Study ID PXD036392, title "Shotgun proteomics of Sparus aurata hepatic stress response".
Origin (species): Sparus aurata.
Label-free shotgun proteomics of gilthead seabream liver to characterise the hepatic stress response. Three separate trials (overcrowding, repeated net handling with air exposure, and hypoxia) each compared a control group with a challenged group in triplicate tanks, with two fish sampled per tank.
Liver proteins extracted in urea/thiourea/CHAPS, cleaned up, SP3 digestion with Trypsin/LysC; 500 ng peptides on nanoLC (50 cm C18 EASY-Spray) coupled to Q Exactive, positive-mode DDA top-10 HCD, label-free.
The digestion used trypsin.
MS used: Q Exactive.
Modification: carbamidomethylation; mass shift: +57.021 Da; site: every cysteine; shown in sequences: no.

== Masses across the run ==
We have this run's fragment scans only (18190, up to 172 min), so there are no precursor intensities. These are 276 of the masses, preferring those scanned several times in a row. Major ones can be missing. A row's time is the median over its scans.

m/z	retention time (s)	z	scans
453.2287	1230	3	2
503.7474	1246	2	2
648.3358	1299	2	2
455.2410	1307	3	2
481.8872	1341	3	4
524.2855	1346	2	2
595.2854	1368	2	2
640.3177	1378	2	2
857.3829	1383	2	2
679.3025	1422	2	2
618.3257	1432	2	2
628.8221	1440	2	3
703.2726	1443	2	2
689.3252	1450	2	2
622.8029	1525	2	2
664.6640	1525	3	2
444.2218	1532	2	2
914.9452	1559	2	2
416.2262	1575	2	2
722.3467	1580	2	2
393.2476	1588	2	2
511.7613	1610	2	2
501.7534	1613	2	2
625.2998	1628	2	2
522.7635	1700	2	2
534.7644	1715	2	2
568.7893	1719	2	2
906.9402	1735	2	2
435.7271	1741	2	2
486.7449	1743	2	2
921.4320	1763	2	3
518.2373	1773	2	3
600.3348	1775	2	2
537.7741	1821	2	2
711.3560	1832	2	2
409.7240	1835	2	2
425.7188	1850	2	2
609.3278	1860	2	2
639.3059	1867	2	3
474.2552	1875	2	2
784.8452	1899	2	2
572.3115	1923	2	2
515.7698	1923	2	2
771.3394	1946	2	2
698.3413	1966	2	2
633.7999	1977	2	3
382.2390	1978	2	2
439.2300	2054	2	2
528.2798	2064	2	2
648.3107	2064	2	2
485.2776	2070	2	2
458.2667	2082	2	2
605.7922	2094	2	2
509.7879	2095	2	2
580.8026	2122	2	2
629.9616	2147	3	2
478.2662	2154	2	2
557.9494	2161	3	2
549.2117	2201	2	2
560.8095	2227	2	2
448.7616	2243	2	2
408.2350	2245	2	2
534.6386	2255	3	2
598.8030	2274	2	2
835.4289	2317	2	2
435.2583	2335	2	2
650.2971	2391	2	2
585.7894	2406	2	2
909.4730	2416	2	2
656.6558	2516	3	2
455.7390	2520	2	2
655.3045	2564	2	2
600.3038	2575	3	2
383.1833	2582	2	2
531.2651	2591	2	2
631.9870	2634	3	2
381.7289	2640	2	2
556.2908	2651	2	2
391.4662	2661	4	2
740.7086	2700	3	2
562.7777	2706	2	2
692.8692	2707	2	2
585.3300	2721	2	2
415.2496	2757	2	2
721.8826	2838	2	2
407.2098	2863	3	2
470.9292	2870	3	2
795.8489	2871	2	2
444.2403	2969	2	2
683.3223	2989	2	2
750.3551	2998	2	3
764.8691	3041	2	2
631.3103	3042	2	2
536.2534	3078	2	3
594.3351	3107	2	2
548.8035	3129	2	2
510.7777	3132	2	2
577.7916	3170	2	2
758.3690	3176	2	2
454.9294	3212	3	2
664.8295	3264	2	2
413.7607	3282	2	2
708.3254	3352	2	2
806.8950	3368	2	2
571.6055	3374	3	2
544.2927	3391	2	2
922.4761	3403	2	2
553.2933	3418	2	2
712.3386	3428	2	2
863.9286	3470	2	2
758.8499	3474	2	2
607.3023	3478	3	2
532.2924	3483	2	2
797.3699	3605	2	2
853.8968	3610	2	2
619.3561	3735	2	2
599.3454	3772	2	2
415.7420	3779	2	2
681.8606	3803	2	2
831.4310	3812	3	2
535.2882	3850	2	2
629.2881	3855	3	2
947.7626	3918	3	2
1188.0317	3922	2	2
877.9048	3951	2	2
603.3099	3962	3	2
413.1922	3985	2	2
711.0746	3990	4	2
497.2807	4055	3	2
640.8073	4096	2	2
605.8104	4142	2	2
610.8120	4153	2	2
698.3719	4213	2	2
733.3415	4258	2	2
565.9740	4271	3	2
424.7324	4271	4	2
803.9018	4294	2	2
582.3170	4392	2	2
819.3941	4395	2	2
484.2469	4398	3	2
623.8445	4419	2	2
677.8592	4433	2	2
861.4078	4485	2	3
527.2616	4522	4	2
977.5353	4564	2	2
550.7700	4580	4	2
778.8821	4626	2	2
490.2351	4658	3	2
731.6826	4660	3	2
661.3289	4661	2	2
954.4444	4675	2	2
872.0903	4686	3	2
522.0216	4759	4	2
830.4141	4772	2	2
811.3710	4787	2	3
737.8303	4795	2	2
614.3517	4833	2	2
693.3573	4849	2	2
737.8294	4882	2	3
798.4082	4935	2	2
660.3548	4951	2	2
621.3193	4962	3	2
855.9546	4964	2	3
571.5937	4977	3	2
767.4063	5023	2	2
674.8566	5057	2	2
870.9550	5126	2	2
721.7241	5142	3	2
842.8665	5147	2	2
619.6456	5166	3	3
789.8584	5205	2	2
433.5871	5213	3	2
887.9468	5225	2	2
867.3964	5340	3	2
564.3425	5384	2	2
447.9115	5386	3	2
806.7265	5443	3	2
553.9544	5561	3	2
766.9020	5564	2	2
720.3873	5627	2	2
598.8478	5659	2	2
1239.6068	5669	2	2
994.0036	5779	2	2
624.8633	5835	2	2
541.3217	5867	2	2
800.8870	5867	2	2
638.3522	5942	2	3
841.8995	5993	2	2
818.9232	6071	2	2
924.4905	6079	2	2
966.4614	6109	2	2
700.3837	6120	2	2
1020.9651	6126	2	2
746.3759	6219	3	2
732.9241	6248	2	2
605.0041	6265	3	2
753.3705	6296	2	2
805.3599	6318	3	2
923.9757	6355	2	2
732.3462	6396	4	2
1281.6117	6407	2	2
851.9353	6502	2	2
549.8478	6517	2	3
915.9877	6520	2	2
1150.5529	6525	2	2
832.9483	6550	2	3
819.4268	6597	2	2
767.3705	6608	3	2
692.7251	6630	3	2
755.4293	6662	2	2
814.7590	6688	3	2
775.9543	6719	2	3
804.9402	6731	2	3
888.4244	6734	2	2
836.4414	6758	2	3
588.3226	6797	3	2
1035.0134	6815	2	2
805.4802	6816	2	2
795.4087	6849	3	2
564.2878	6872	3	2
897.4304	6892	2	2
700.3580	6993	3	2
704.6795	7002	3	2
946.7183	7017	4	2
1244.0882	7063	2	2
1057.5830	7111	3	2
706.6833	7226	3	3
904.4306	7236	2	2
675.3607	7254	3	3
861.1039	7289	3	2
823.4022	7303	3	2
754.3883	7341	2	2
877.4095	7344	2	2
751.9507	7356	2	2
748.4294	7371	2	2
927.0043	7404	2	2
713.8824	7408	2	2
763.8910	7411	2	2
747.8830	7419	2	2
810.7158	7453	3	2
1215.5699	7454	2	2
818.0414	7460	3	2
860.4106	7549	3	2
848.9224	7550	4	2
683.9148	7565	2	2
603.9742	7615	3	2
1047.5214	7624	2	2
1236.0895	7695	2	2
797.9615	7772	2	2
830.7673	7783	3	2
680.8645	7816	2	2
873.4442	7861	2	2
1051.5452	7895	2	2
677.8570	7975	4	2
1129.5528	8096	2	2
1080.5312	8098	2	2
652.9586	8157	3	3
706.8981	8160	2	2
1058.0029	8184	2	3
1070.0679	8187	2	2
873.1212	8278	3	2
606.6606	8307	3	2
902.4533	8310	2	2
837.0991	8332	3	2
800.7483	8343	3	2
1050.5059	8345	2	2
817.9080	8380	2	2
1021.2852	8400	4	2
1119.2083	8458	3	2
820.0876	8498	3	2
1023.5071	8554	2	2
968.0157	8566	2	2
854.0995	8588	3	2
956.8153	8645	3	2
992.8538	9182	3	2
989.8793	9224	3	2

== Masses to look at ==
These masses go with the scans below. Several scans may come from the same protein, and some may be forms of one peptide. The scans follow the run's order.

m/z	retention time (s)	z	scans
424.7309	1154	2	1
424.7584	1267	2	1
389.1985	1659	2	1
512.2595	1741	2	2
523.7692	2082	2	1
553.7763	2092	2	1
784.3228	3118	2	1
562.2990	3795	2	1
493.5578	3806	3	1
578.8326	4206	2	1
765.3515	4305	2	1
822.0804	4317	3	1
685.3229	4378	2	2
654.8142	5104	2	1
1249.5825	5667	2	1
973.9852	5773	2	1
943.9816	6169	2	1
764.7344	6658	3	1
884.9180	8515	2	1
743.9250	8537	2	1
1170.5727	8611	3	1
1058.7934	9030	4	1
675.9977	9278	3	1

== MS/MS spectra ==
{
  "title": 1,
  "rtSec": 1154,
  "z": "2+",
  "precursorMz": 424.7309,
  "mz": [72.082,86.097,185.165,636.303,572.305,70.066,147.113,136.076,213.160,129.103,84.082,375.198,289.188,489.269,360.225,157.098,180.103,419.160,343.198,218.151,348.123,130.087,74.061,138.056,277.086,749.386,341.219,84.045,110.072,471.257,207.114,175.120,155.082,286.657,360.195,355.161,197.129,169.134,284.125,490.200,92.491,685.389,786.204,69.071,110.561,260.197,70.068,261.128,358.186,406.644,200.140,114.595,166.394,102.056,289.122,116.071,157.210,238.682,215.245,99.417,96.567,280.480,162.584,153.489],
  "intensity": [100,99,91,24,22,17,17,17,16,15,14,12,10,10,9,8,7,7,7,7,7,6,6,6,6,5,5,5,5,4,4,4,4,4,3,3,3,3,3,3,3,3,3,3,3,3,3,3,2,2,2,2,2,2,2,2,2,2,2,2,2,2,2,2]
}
Fragment matches: y1 +K (147.11); y2 +A (218.15); y3 +A (289.19); y4 +A (360.23); y5 +E (489.27); y6 +M(ox) (636.30); y7 +I (749.39); y7^2 (375.20); b2 +VI (213.16); b3 +M(ox) (360.20); y1-H2O (129.10); y1-NH3 (130.09); y2-H2O (200.14); y4-NH3 (343.20); y5-H2O (471.26); y6-CH4SO (572.31); y7-CH4SO (685.39); a2 (185.17); internal-IM(ox) (261.13); internal-M(ox)E (277.09); internal-M(ox)EA (348.12); internal-M(ox)EAA (419.16); imm. V (72.08); imm. E-H2O (84.05); imm. K-NH3 (84.08); imm. L/I (86.10); imm. E (102.06)
Top hit: VIM(ox)EAAAK, 99%
Protein: Aldehyde dehydrogenase (aldh3a2b, A0A671W9Z7)

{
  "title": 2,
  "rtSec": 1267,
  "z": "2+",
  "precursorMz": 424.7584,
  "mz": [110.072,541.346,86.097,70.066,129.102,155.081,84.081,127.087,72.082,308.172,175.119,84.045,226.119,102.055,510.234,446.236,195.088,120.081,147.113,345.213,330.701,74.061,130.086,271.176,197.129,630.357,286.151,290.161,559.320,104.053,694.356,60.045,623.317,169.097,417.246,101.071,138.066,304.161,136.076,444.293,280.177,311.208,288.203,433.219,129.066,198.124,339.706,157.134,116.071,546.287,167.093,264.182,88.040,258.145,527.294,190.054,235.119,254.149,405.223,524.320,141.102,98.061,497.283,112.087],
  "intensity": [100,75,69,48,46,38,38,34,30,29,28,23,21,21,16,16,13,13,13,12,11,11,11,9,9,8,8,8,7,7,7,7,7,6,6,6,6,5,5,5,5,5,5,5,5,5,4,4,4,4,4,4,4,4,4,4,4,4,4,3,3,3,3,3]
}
Fragment matches: y1 +R (175.12); y2 +I (288.20); y4 +GV (444.29); y5 +P (541.35); y5^2 (271.18); y6^2 +H (339.71); b3 +LGH (308.17); b4 +P (405.22); y5-NH3 (524.32); b3-H2O (290.16); a3 (280.18); internal-PG-CO (127.09); internal-PG (155.08); internal-GH-CO (167.09); internal-GH (195.09); internal-HP (235.12); internal-PGV (254.15); imm. P (70.07); imm. V (72.08); imm. L/I (86.10); imm. H (110.07); imm. R-NH3 (112.09)
Top hit: LGHPGVIR, 95%
Protein: Allantoate amidinohydrolase (S4W3N7)

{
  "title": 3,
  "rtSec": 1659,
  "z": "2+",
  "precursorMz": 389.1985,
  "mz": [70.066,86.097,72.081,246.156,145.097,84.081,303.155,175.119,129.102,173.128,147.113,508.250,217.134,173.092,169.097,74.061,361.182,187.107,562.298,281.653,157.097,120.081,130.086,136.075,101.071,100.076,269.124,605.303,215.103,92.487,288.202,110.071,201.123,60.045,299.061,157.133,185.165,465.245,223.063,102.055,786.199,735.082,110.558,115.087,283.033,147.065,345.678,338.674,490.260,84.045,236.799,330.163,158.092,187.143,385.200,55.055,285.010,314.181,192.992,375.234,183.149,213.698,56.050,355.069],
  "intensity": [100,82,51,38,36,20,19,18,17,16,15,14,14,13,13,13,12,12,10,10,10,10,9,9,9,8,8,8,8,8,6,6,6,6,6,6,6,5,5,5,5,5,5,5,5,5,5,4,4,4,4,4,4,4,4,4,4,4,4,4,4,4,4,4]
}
Fragment matches: y1 +R (175.12); y2 +A (246.16); y3 +D (361.18); y4 +F (508.25); y5 +P (605.30); y5^2 (303.16); y6^2 +A (338.67); b2 +TA (173.09); y1-NH3 (158.09); y6-NH3^2 (330.16); a1 (74.06); a2 (145.10); imm. P (70.07); imm. F (120.08)
Top hit: TAPFDAR, 99%
Protein: Cytochrome c oxidase subunit 6B1 (COX6B1B, A0A2D1CGZ6)

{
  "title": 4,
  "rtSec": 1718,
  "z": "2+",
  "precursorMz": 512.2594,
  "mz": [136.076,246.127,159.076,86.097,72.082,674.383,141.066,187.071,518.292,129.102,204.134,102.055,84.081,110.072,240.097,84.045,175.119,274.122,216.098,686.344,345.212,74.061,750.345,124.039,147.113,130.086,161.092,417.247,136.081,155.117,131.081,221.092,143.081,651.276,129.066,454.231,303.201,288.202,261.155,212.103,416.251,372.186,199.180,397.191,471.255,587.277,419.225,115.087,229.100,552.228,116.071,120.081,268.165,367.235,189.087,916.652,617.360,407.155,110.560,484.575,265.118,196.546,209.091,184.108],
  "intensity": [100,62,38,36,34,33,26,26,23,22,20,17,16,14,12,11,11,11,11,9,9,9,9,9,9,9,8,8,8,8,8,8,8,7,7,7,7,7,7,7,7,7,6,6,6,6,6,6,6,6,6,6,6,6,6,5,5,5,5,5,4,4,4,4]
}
Fragment matches: y1 +K (147.11); y2 +G (204.13); y3 +V (303.20); y4 +N (417.25); y5 +T (518.29); y6 +V (617.36); y7 +G (674.38); y8^2 +Y (419.23); b2 +GE (187.07); b4 +YG (407.16); y1-H2O (129.10); y1-NH3 (130.09); a2 (159.08); internal-GVTN (372.19); imm. V (72.08); imm. T (74.06); imm. E-H2O (84.05); imm. K-NH3 (84.08); imm. E (102.06); imm. Y (136.08)
Top hit: GEYGVTNVGK, 99%
Protein: Vitellogenin domain-containing protein (apobb.1, A0A671W882)

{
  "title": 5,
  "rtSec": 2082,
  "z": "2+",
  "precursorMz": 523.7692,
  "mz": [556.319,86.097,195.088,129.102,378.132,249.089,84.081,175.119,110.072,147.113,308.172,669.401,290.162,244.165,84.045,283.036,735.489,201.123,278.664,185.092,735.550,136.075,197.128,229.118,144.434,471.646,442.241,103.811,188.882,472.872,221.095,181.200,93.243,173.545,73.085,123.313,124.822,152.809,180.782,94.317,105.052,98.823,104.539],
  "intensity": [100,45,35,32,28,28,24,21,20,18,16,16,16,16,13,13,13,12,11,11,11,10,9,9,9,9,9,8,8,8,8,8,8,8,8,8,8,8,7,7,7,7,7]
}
Fragment matches: y1 +R (175.12); y5 (556.32); y5^2 (278.66); y6 +I (669.40); b2 +M(ox)T (249.09); b3 +E (378.13); y4-NH3 (442.24); b2-CH4SO (185.09); a2 (221.10); imm. E-H2O (84.05); imm. L/I (86.10)
Top hit: M(ox)TEIPAVNR, 90%
Protein: Glutathione S-transferase (GST3, M9P0A9)

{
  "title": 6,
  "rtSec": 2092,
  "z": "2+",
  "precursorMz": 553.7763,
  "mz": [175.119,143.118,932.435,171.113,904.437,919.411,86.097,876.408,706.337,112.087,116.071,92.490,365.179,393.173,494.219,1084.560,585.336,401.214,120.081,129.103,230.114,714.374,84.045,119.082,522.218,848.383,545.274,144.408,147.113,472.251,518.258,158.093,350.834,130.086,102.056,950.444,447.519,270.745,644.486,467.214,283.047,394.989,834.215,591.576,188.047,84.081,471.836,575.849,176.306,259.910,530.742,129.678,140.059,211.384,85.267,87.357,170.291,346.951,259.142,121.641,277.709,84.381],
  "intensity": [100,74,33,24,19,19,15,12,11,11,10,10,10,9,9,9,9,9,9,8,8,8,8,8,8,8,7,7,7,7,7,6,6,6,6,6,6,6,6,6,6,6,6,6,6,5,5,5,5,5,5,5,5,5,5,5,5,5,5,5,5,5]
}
Fragment matches: y1 +R (175.12); y3 +PE (401.21); y4 +A (472.25); y5 +L (585.34); y6 +E (714.37); y9^2 +VAE(na) (518.26); b2 +AV (171.11); b4 +AE(na) (393.17); b5 +E (522.22); b7 +LA (706.34); b9 +PE (932.44); y1-NH3 (158.09); y7-NH3 (848.38); y8-NH3 (919.41); a2 (143.12); a4 (365.18); a5 (494.22); a9 (904.44); imm. E-H2O (84.05); imm. L/I (86.10); imm. E (102.06); imm. R-NH3 (112.09)
Top hit: AVAEELAPER, carrying a sodium ion in place of a proton (+21.982 Da) at an undetermined site, 90%
Protein: Betaine homocysteine methyltransferase (BHMT, Q1KMD2)

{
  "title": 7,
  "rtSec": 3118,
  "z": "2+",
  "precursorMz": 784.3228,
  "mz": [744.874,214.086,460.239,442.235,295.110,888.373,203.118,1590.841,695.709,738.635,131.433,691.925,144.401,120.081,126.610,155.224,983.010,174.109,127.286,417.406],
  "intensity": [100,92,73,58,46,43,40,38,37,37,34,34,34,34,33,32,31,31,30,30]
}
Fragment matches: y8 (888.37); b2 +FM(ox) (295.11); imm. F (120.08)
Top hit: FM(ox)EQQGFGDDYSK, 60%
Protein: Beta-hexosaminidase (HEXB, A0A671W3X0), if the peptide is right

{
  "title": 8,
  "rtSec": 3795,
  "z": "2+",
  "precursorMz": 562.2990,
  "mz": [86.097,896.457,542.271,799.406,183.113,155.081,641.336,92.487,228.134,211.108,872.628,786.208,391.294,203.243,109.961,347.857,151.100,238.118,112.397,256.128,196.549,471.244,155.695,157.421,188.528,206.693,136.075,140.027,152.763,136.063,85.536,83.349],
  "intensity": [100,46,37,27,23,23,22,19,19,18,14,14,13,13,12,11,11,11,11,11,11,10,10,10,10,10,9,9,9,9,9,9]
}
Fragment matches: y4 (542.27); y5 +V (641.34); y7 +GT (799.41); y8 +P (896.46); b2 +IN (228.13); b2-NH3 (211.11); internal-PG (155.08); internal-PGT-H2O (238.12); internal-PGT (256.13); imm. L/I (86.10); imm. Y (136.08)
Top hit: INPGTVGFYR, 90%
Protein: Aminopeptidase (NPEPPS, A0A671TTU8)

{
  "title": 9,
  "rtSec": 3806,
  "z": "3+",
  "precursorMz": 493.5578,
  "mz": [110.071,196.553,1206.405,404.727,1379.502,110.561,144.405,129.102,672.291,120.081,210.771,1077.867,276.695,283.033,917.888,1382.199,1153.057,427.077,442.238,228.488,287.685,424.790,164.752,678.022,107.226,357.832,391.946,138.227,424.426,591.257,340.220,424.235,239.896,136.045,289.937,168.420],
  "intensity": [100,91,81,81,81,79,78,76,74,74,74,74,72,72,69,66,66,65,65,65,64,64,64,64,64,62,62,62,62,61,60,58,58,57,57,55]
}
Fragment matches: y5 (672.29); y1-H2O (129.10); imm. F (120.08)
Top hit: KCVNTFGSFMCK, 60%
Protein: Nephronectin a (LOC115590090, A0A671U584), if the peptide is right

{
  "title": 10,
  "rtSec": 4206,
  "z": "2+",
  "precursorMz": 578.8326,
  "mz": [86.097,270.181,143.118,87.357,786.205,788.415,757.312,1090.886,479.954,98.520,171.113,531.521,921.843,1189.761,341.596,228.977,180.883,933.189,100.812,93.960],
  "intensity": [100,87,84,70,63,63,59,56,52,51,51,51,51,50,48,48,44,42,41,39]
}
Fragment matches: y7 (788.42); b2 +GL (171.11); b3 +V (270.18); a2 (143.12); imm. L/I (86.10)
Top hit: GLVVDQDALVK, 90%
Protein: Zgc:136493 (LOC115579478, A0A671TRR3)

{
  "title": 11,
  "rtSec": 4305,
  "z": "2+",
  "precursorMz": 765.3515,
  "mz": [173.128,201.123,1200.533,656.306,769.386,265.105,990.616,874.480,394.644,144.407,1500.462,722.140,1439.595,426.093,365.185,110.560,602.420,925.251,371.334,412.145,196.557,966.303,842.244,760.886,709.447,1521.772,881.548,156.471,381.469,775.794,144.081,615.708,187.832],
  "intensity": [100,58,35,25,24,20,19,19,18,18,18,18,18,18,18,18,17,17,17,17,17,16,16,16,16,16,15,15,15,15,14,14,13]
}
Fragment matches: y3 +SMK (365.19); y5 +YQ (656.31); y6 +L (769.39); y10 (1200.53); b2 +TV (201.12); a2 (173.13)
Top hit: TVEGQDMLYQSMK, 90%
Protein: AP complex subunit beta (AP1B1, A0A671V489)

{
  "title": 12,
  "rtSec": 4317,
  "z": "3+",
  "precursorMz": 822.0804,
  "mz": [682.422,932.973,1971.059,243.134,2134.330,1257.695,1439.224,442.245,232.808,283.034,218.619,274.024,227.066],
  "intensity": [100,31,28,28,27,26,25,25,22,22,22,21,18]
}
Fragment matches: y6 (682.42); y12 (1257.70); y18^2 (932.97); b2 +LE (243.13)
Top hit: LEEDISSSMTNSTATSKPPVTLR, 60%
Protein: Poly(rC) binding protein 2 (PCBP2, A0A671YCW4), if the peptide is right

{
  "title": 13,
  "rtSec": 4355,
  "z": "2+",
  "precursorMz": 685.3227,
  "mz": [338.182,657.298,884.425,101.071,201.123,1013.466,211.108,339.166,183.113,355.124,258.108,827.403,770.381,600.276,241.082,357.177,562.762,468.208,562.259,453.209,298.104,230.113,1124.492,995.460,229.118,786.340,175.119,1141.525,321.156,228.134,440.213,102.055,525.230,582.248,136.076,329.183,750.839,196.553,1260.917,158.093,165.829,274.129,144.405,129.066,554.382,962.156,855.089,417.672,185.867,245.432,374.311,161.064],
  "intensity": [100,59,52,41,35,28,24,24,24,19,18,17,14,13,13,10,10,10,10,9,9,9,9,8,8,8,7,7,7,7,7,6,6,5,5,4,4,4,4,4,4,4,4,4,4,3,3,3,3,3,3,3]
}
Fragment matches: y1 +R (175.12); y2 +Y (338.18); y3 +D (453.21); y4 +F (600.28); y5 +G (657.30); y7 +GL (827.40); y8 +G (884.43); y9 +E (1013.47); y10 +Q (1141.53); b2 +EV (229.12); b3 +Q (357.18); y1-NH3 (158.09); y2-NH3 (321.16); y9-H2O (995.46); y10-NH3 (1124.49); y10-H2O^2 (562.26); b2-H2O (211.11); b3-H2O (339.17); b4-H2O (468.21); b5-H2O (525.23); b6-H2O (582.25); a1 (102.06); a2 (201.12); a3 (329.18); internal-VQ (228.13); internal-QE-CO (230.11); internal-QE (258.11); imm. Q (101.07); imm. Y (136.08); y10-H2O^2 iso1 (562.76)
Top hit: EVQEGGLGFDYR, 99%
Protein: 1,4-alpha-glucan branching enzyme (GBE1, A0A671V463)

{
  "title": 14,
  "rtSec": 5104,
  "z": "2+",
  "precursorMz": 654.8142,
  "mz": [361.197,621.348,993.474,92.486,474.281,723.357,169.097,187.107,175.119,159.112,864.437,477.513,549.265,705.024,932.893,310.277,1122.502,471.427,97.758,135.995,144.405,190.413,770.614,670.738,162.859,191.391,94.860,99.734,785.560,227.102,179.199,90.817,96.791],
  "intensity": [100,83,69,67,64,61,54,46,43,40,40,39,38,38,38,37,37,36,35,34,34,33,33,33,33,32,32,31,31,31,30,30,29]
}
Fragment matches: y1 +R (175.12); y2 +W (361.20); y3 +I (474.28); y4 +F (621.35); y6 +NE (864.44); y7 +E (993.47); b2 +VS (187.11); b2-H2O (169.10); a2 (159.11)
Top hit: VSEENEFIWR, 99%
Protein: Peroxisomal succinyl-coenzyme A thioesterase-like (LOC115586658, A0A671YKR2)

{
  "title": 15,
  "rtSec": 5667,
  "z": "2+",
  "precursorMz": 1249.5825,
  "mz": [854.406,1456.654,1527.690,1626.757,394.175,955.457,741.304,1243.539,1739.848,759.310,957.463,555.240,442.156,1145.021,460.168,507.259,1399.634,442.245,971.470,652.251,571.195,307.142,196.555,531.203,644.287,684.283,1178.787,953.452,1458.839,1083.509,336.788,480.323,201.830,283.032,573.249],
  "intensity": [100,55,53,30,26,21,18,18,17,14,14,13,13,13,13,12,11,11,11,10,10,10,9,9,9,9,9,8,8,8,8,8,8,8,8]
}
Fragment matches: y2 +CK (307.14); y3 +S (394.18); y4 +L (507.26); y7 +PSY (854.41); y8 +T (955.46); y9 +Q (1083.51); y10 +C (1243.54); y12 +GV (1399.63); y13 +G (1456.65); y14 +A (1527.69); y15 +V (1626.76); y16 +L (1739.85); b6 (573.25); b8 +DA (759.31); b10 +LV (971.47); b6-H2O (555.24); b8-H2O (741.30); b10-H2O (953.45)
Top hit: EVASEGDALVAGGVCQTPSYLSCK, 99%
Protein: Betaine homocysteine methyltransferase (BHMT, Q1KMD2)

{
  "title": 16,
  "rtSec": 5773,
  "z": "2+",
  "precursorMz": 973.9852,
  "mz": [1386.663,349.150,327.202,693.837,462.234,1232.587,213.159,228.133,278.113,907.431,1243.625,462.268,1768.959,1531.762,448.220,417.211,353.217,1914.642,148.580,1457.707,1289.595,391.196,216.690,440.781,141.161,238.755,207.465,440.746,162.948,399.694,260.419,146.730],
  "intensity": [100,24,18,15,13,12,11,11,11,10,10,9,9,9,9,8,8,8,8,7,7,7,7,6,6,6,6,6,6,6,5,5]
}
Fragment matches: y8 (907.43); y11 +PLD (1232.59); y12 +G (1289.60); y13 +P (1386.66); y13^2 (693.84); y14 +A (1457.71); b2 +VL (213.16); b3 +N (327.20); internal-LN (228.13); internal-NY (278.11); internal-NYA (349.15); internal-LNY (391.20); internal-LNYA (462.23)
Top hit: VLNYAPGPLDTAMQTEAR, 90%
Protein: Sepiapterin reductase (SPR, A0A671YBV4)

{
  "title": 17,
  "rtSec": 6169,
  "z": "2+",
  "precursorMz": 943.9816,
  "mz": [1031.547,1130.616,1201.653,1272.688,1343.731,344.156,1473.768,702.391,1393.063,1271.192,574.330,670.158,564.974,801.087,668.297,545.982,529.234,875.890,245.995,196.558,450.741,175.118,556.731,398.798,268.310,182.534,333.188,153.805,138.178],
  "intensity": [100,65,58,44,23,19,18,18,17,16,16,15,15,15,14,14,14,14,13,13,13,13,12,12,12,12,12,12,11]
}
Fragment matches: y1 +R (175.12); y3 +AS (333.19); y6 +GAL (574.33); y7 +Q (702.39); y10 +SEL (1031.55); y11 +V (1130.62); y12 +A (1201.65); y13 +A (1272.69); y14 +A (1343.73); b7-H2O (668.30); internal-SQQ (344.16)
Top hit: ASQQEAAAVSELQGALASR, 99%
Protein: Ribosome binding protein 1b (LOC115581698, A0A671V3Q8)

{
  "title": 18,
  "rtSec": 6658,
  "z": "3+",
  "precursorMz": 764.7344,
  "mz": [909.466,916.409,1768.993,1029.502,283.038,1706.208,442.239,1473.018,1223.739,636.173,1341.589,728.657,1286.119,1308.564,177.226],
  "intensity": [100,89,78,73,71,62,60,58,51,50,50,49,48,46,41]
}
Fragment matches: y8 (909.47); b8 (916.41); b9 +I (1029.50)
Top hit: AQSHYDTLIIQLPTYVSTNK, 60%
Protein: Desmoplakin (DSP, A0A671Y523), if the peptide is right

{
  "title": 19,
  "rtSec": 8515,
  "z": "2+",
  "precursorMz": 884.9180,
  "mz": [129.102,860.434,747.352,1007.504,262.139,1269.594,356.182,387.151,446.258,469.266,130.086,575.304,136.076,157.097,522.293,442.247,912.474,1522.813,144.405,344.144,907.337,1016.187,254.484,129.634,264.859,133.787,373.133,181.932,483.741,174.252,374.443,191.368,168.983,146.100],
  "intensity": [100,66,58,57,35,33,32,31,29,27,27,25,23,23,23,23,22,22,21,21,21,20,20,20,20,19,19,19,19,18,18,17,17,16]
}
Fragment matches: y2 +DK (262.14); y4 +AI (446.26); y5 +E (575.30); y7 +GD (747.35); y8 +I (860.43); y9 +F (1007.50); y11 +DF (1269.59); b2 +GV (157.10); b4 +DD (387.15); y1-NH3 (130.09); a2 (129.10); internal-DDL (344.14); internal-GDEA (373.13)
Top hit: GVDDLDFFIGDEAIDK, 99%
Protein: Uncharacterized protein (LOC115576991, A0A671WX96)

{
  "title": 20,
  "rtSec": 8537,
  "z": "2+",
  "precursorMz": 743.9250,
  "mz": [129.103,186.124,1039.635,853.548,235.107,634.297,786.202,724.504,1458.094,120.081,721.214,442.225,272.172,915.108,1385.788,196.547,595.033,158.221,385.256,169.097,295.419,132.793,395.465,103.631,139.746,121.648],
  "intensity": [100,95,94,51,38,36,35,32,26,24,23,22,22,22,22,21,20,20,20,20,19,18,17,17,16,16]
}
Fragment matches: y2 +PR (272.17); y3 +L (385.26); y6 +LIL (724.50); y7 +E (853.55); y8 +W (1039.64); b5 (634.30); a2 (235.11); imm. F (120.08)
Top hit: DFGKWELILLPR, 90%
Protein: 1,4-alpha-glucan branching enzyme (GBE1, A0A671V463)

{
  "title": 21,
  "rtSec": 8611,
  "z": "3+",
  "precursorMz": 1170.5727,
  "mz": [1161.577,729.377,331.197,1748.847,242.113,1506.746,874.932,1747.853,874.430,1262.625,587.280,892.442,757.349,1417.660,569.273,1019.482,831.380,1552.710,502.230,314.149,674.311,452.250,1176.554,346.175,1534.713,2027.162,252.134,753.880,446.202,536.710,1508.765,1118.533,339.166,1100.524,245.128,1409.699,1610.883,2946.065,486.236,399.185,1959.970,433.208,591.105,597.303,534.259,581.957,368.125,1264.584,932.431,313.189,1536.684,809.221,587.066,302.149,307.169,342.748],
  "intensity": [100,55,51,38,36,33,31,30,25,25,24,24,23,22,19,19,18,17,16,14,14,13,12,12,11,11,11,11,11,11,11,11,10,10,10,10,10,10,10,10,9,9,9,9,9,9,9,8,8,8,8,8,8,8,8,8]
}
Fragment matches: y3 +PSK (331.20); y7 (729.38); y8 +Y (892.44); y11 +PTA (1161.58); y12 +T (1262.63); y13 +F (1409.70); y14 +P (1506.75); y14^2 (753.88); y17 +PGS (1747.85); y17^2 (874.43); b10 (1118.53); b14 (1552.71); y3-H2O (313.19); b7-H2O (757.35); b10-H2O (1100.52); b11-NH3 (1264.58); b14-H2O (1534.71); internal-PGS (242.11); internal-PF (245.13); internal-PGSP (339.17); internal-PFT (346.18); internal-PVSD (399.19); internal-SPFT (433.21); internal-GPYQ (446.20); internal-PIPGS (452.25); internal-PGSPF (486.24); internal-PGSPFT (587.28); y17^2 iso1 (874.93); y17 iso1 (1748.85)
Top hit: ETGPYQVELTYDGVPIPGSPFTPTAYPVSDPSK, 90%
Protein: Filamin A (flna, A0A671TL89)

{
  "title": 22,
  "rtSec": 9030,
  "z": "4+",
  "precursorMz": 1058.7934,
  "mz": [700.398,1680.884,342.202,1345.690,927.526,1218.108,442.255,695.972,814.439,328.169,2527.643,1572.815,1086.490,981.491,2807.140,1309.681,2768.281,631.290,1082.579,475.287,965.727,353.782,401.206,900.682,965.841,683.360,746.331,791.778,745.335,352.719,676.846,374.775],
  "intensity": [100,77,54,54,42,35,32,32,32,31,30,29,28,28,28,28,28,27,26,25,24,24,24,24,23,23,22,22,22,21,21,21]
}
Fragment matches: y4 (475.29); y6 +PQ (700.40); y7 +N (814.44); y8 +L (927.53); y15 (1680.88); y24^2 (1309.68); b3 +DLI (342.20); b6 +SDS (631.29); b7 +N (745.34)
Top hit: DLISDSNPM(ox)VVANAVAALSEIAESHPNSNLLDLNPQTINK isolated at M+1, 30%; DLISDSNP(ox)MVVANAVAALSEIAESHPNSNLLDLNPQTINK isolated at M+1, 10%; DLISDSNPM(ox)VVAN(deam)AVAALSEIAESHPNSNLLDLNPQTINK, 5%; DLISDSNPM(ox)VVANAVAALSEIAESHPNSN(deam)LLDLNPQTINK, 5%
Protein: AP complex subunit beta (AP1B1, A0A671V489), if the peptide is right

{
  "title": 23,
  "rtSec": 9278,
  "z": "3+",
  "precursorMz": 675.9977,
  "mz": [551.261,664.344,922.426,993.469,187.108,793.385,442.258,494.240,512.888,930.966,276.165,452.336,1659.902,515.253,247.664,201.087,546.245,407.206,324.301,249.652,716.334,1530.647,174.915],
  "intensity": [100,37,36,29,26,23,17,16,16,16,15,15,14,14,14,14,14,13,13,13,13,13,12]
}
Fragment matches: y2 +TR (276.17); y3 +M (407.21); y4 +S (494.24); y5 +G (551.26); y6 +L (664.34); y7 +E (793.39); y8 +E (922.43); y9 +A (993.47); b5 (515.25); a2 (187.11); internal-AE (201.09)
Top hit: DVQTALYEIAEELGSMTR, 99%
Protein: NADPH--cytochrome P450 reductase (POR, A0A671WZZ0)

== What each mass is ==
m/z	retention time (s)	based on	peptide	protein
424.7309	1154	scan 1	VIM(ox)EAAAK	aldh3a2b
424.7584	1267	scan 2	LGHPGVIR	Allantoate amidinohydrolase (S4W3N7)
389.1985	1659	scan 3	TAPFDAR	COX6B1B
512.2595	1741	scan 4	GEYGVTNVGK	apobb.1
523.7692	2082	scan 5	M(ox)TEIPAVNR	GST3
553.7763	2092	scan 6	AVAEELAPER and a sodium ion in place of a proton (+21.982 Da), position not fixed by the fragments	BHMT
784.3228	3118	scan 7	FM(ox)EQQGFGDDYSK (uncertain)	HEXB, if the peptide is right
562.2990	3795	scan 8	INPGTVGFYR	NPEPPS
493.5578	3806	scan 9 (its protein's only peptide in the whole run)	KCVNTFGSFMCK (uncertain)	Nephronectin a (A0A671U584), if the peptide is right (rests on one peptide)
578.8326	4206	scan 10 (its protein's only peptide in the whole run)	GLVVDQDALVK	Zgc:136493 (A0A671TRR3) (rests on one peptide)
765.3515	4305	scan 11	TVEGQDMLYQSMK	AP1B1
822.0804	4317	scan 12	LEEDISSSMTNSTATSKPPVTLR (uncertain)	PCBP2, if the peptide is right
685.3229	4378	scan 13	EVQEGGLGFDYR	GBE1
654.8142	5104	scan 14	VSEENEFIWR	Peroxisomal succinyl-coenzyme A thioesterase-like (A0A671YKR2)
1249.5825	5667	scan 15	EVASEGDALVAGGVCQTPSYLSCK	BHMT
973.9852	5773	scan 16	VLNYAPGPLDTAMQTEAR	SPR
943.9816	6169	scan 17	ASQQEAAAVSELQGALASR	Ribosome binding protein 1b (A0A671V3Q8)
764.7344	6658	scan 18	AQSHYDTLIIQLPTYVSTNK (uncertain)	DSP, if the peptide is right
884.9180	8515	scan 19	GVDDLDFFIGDEAIDK	Uncharacterized protein (A0A671WX96)
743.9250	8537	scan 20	DFGKWELILLPR	GBE1
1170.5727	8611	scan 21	ETGPYQVELTYDGVPIPGSPFTPTAYPVSDPSK	flna
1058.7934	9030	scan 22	DLISDSNPM(ox)VVANAVAALSEIAESHPNSNLLDLNPQTINK isolated at M+1 (only a guess)	AP1B1, if the peptide is right
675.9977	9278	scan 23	DVQTALYEIAEELGSMTR	POR

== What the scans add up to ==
- Scans 6 and 15: 2 peptides of Betaine homocysteine methyltransferase (BHMT, Q1KMD2). These scans cover residues 102-125 and 302-311 of its 401 residues.
- Scans 13 and 20: 2 peptides of 1,4-alpha-glucan branching enzyme (GBE1, A0A671V463). These scans cover residues 103-114 and 408-419 of its 689 residues.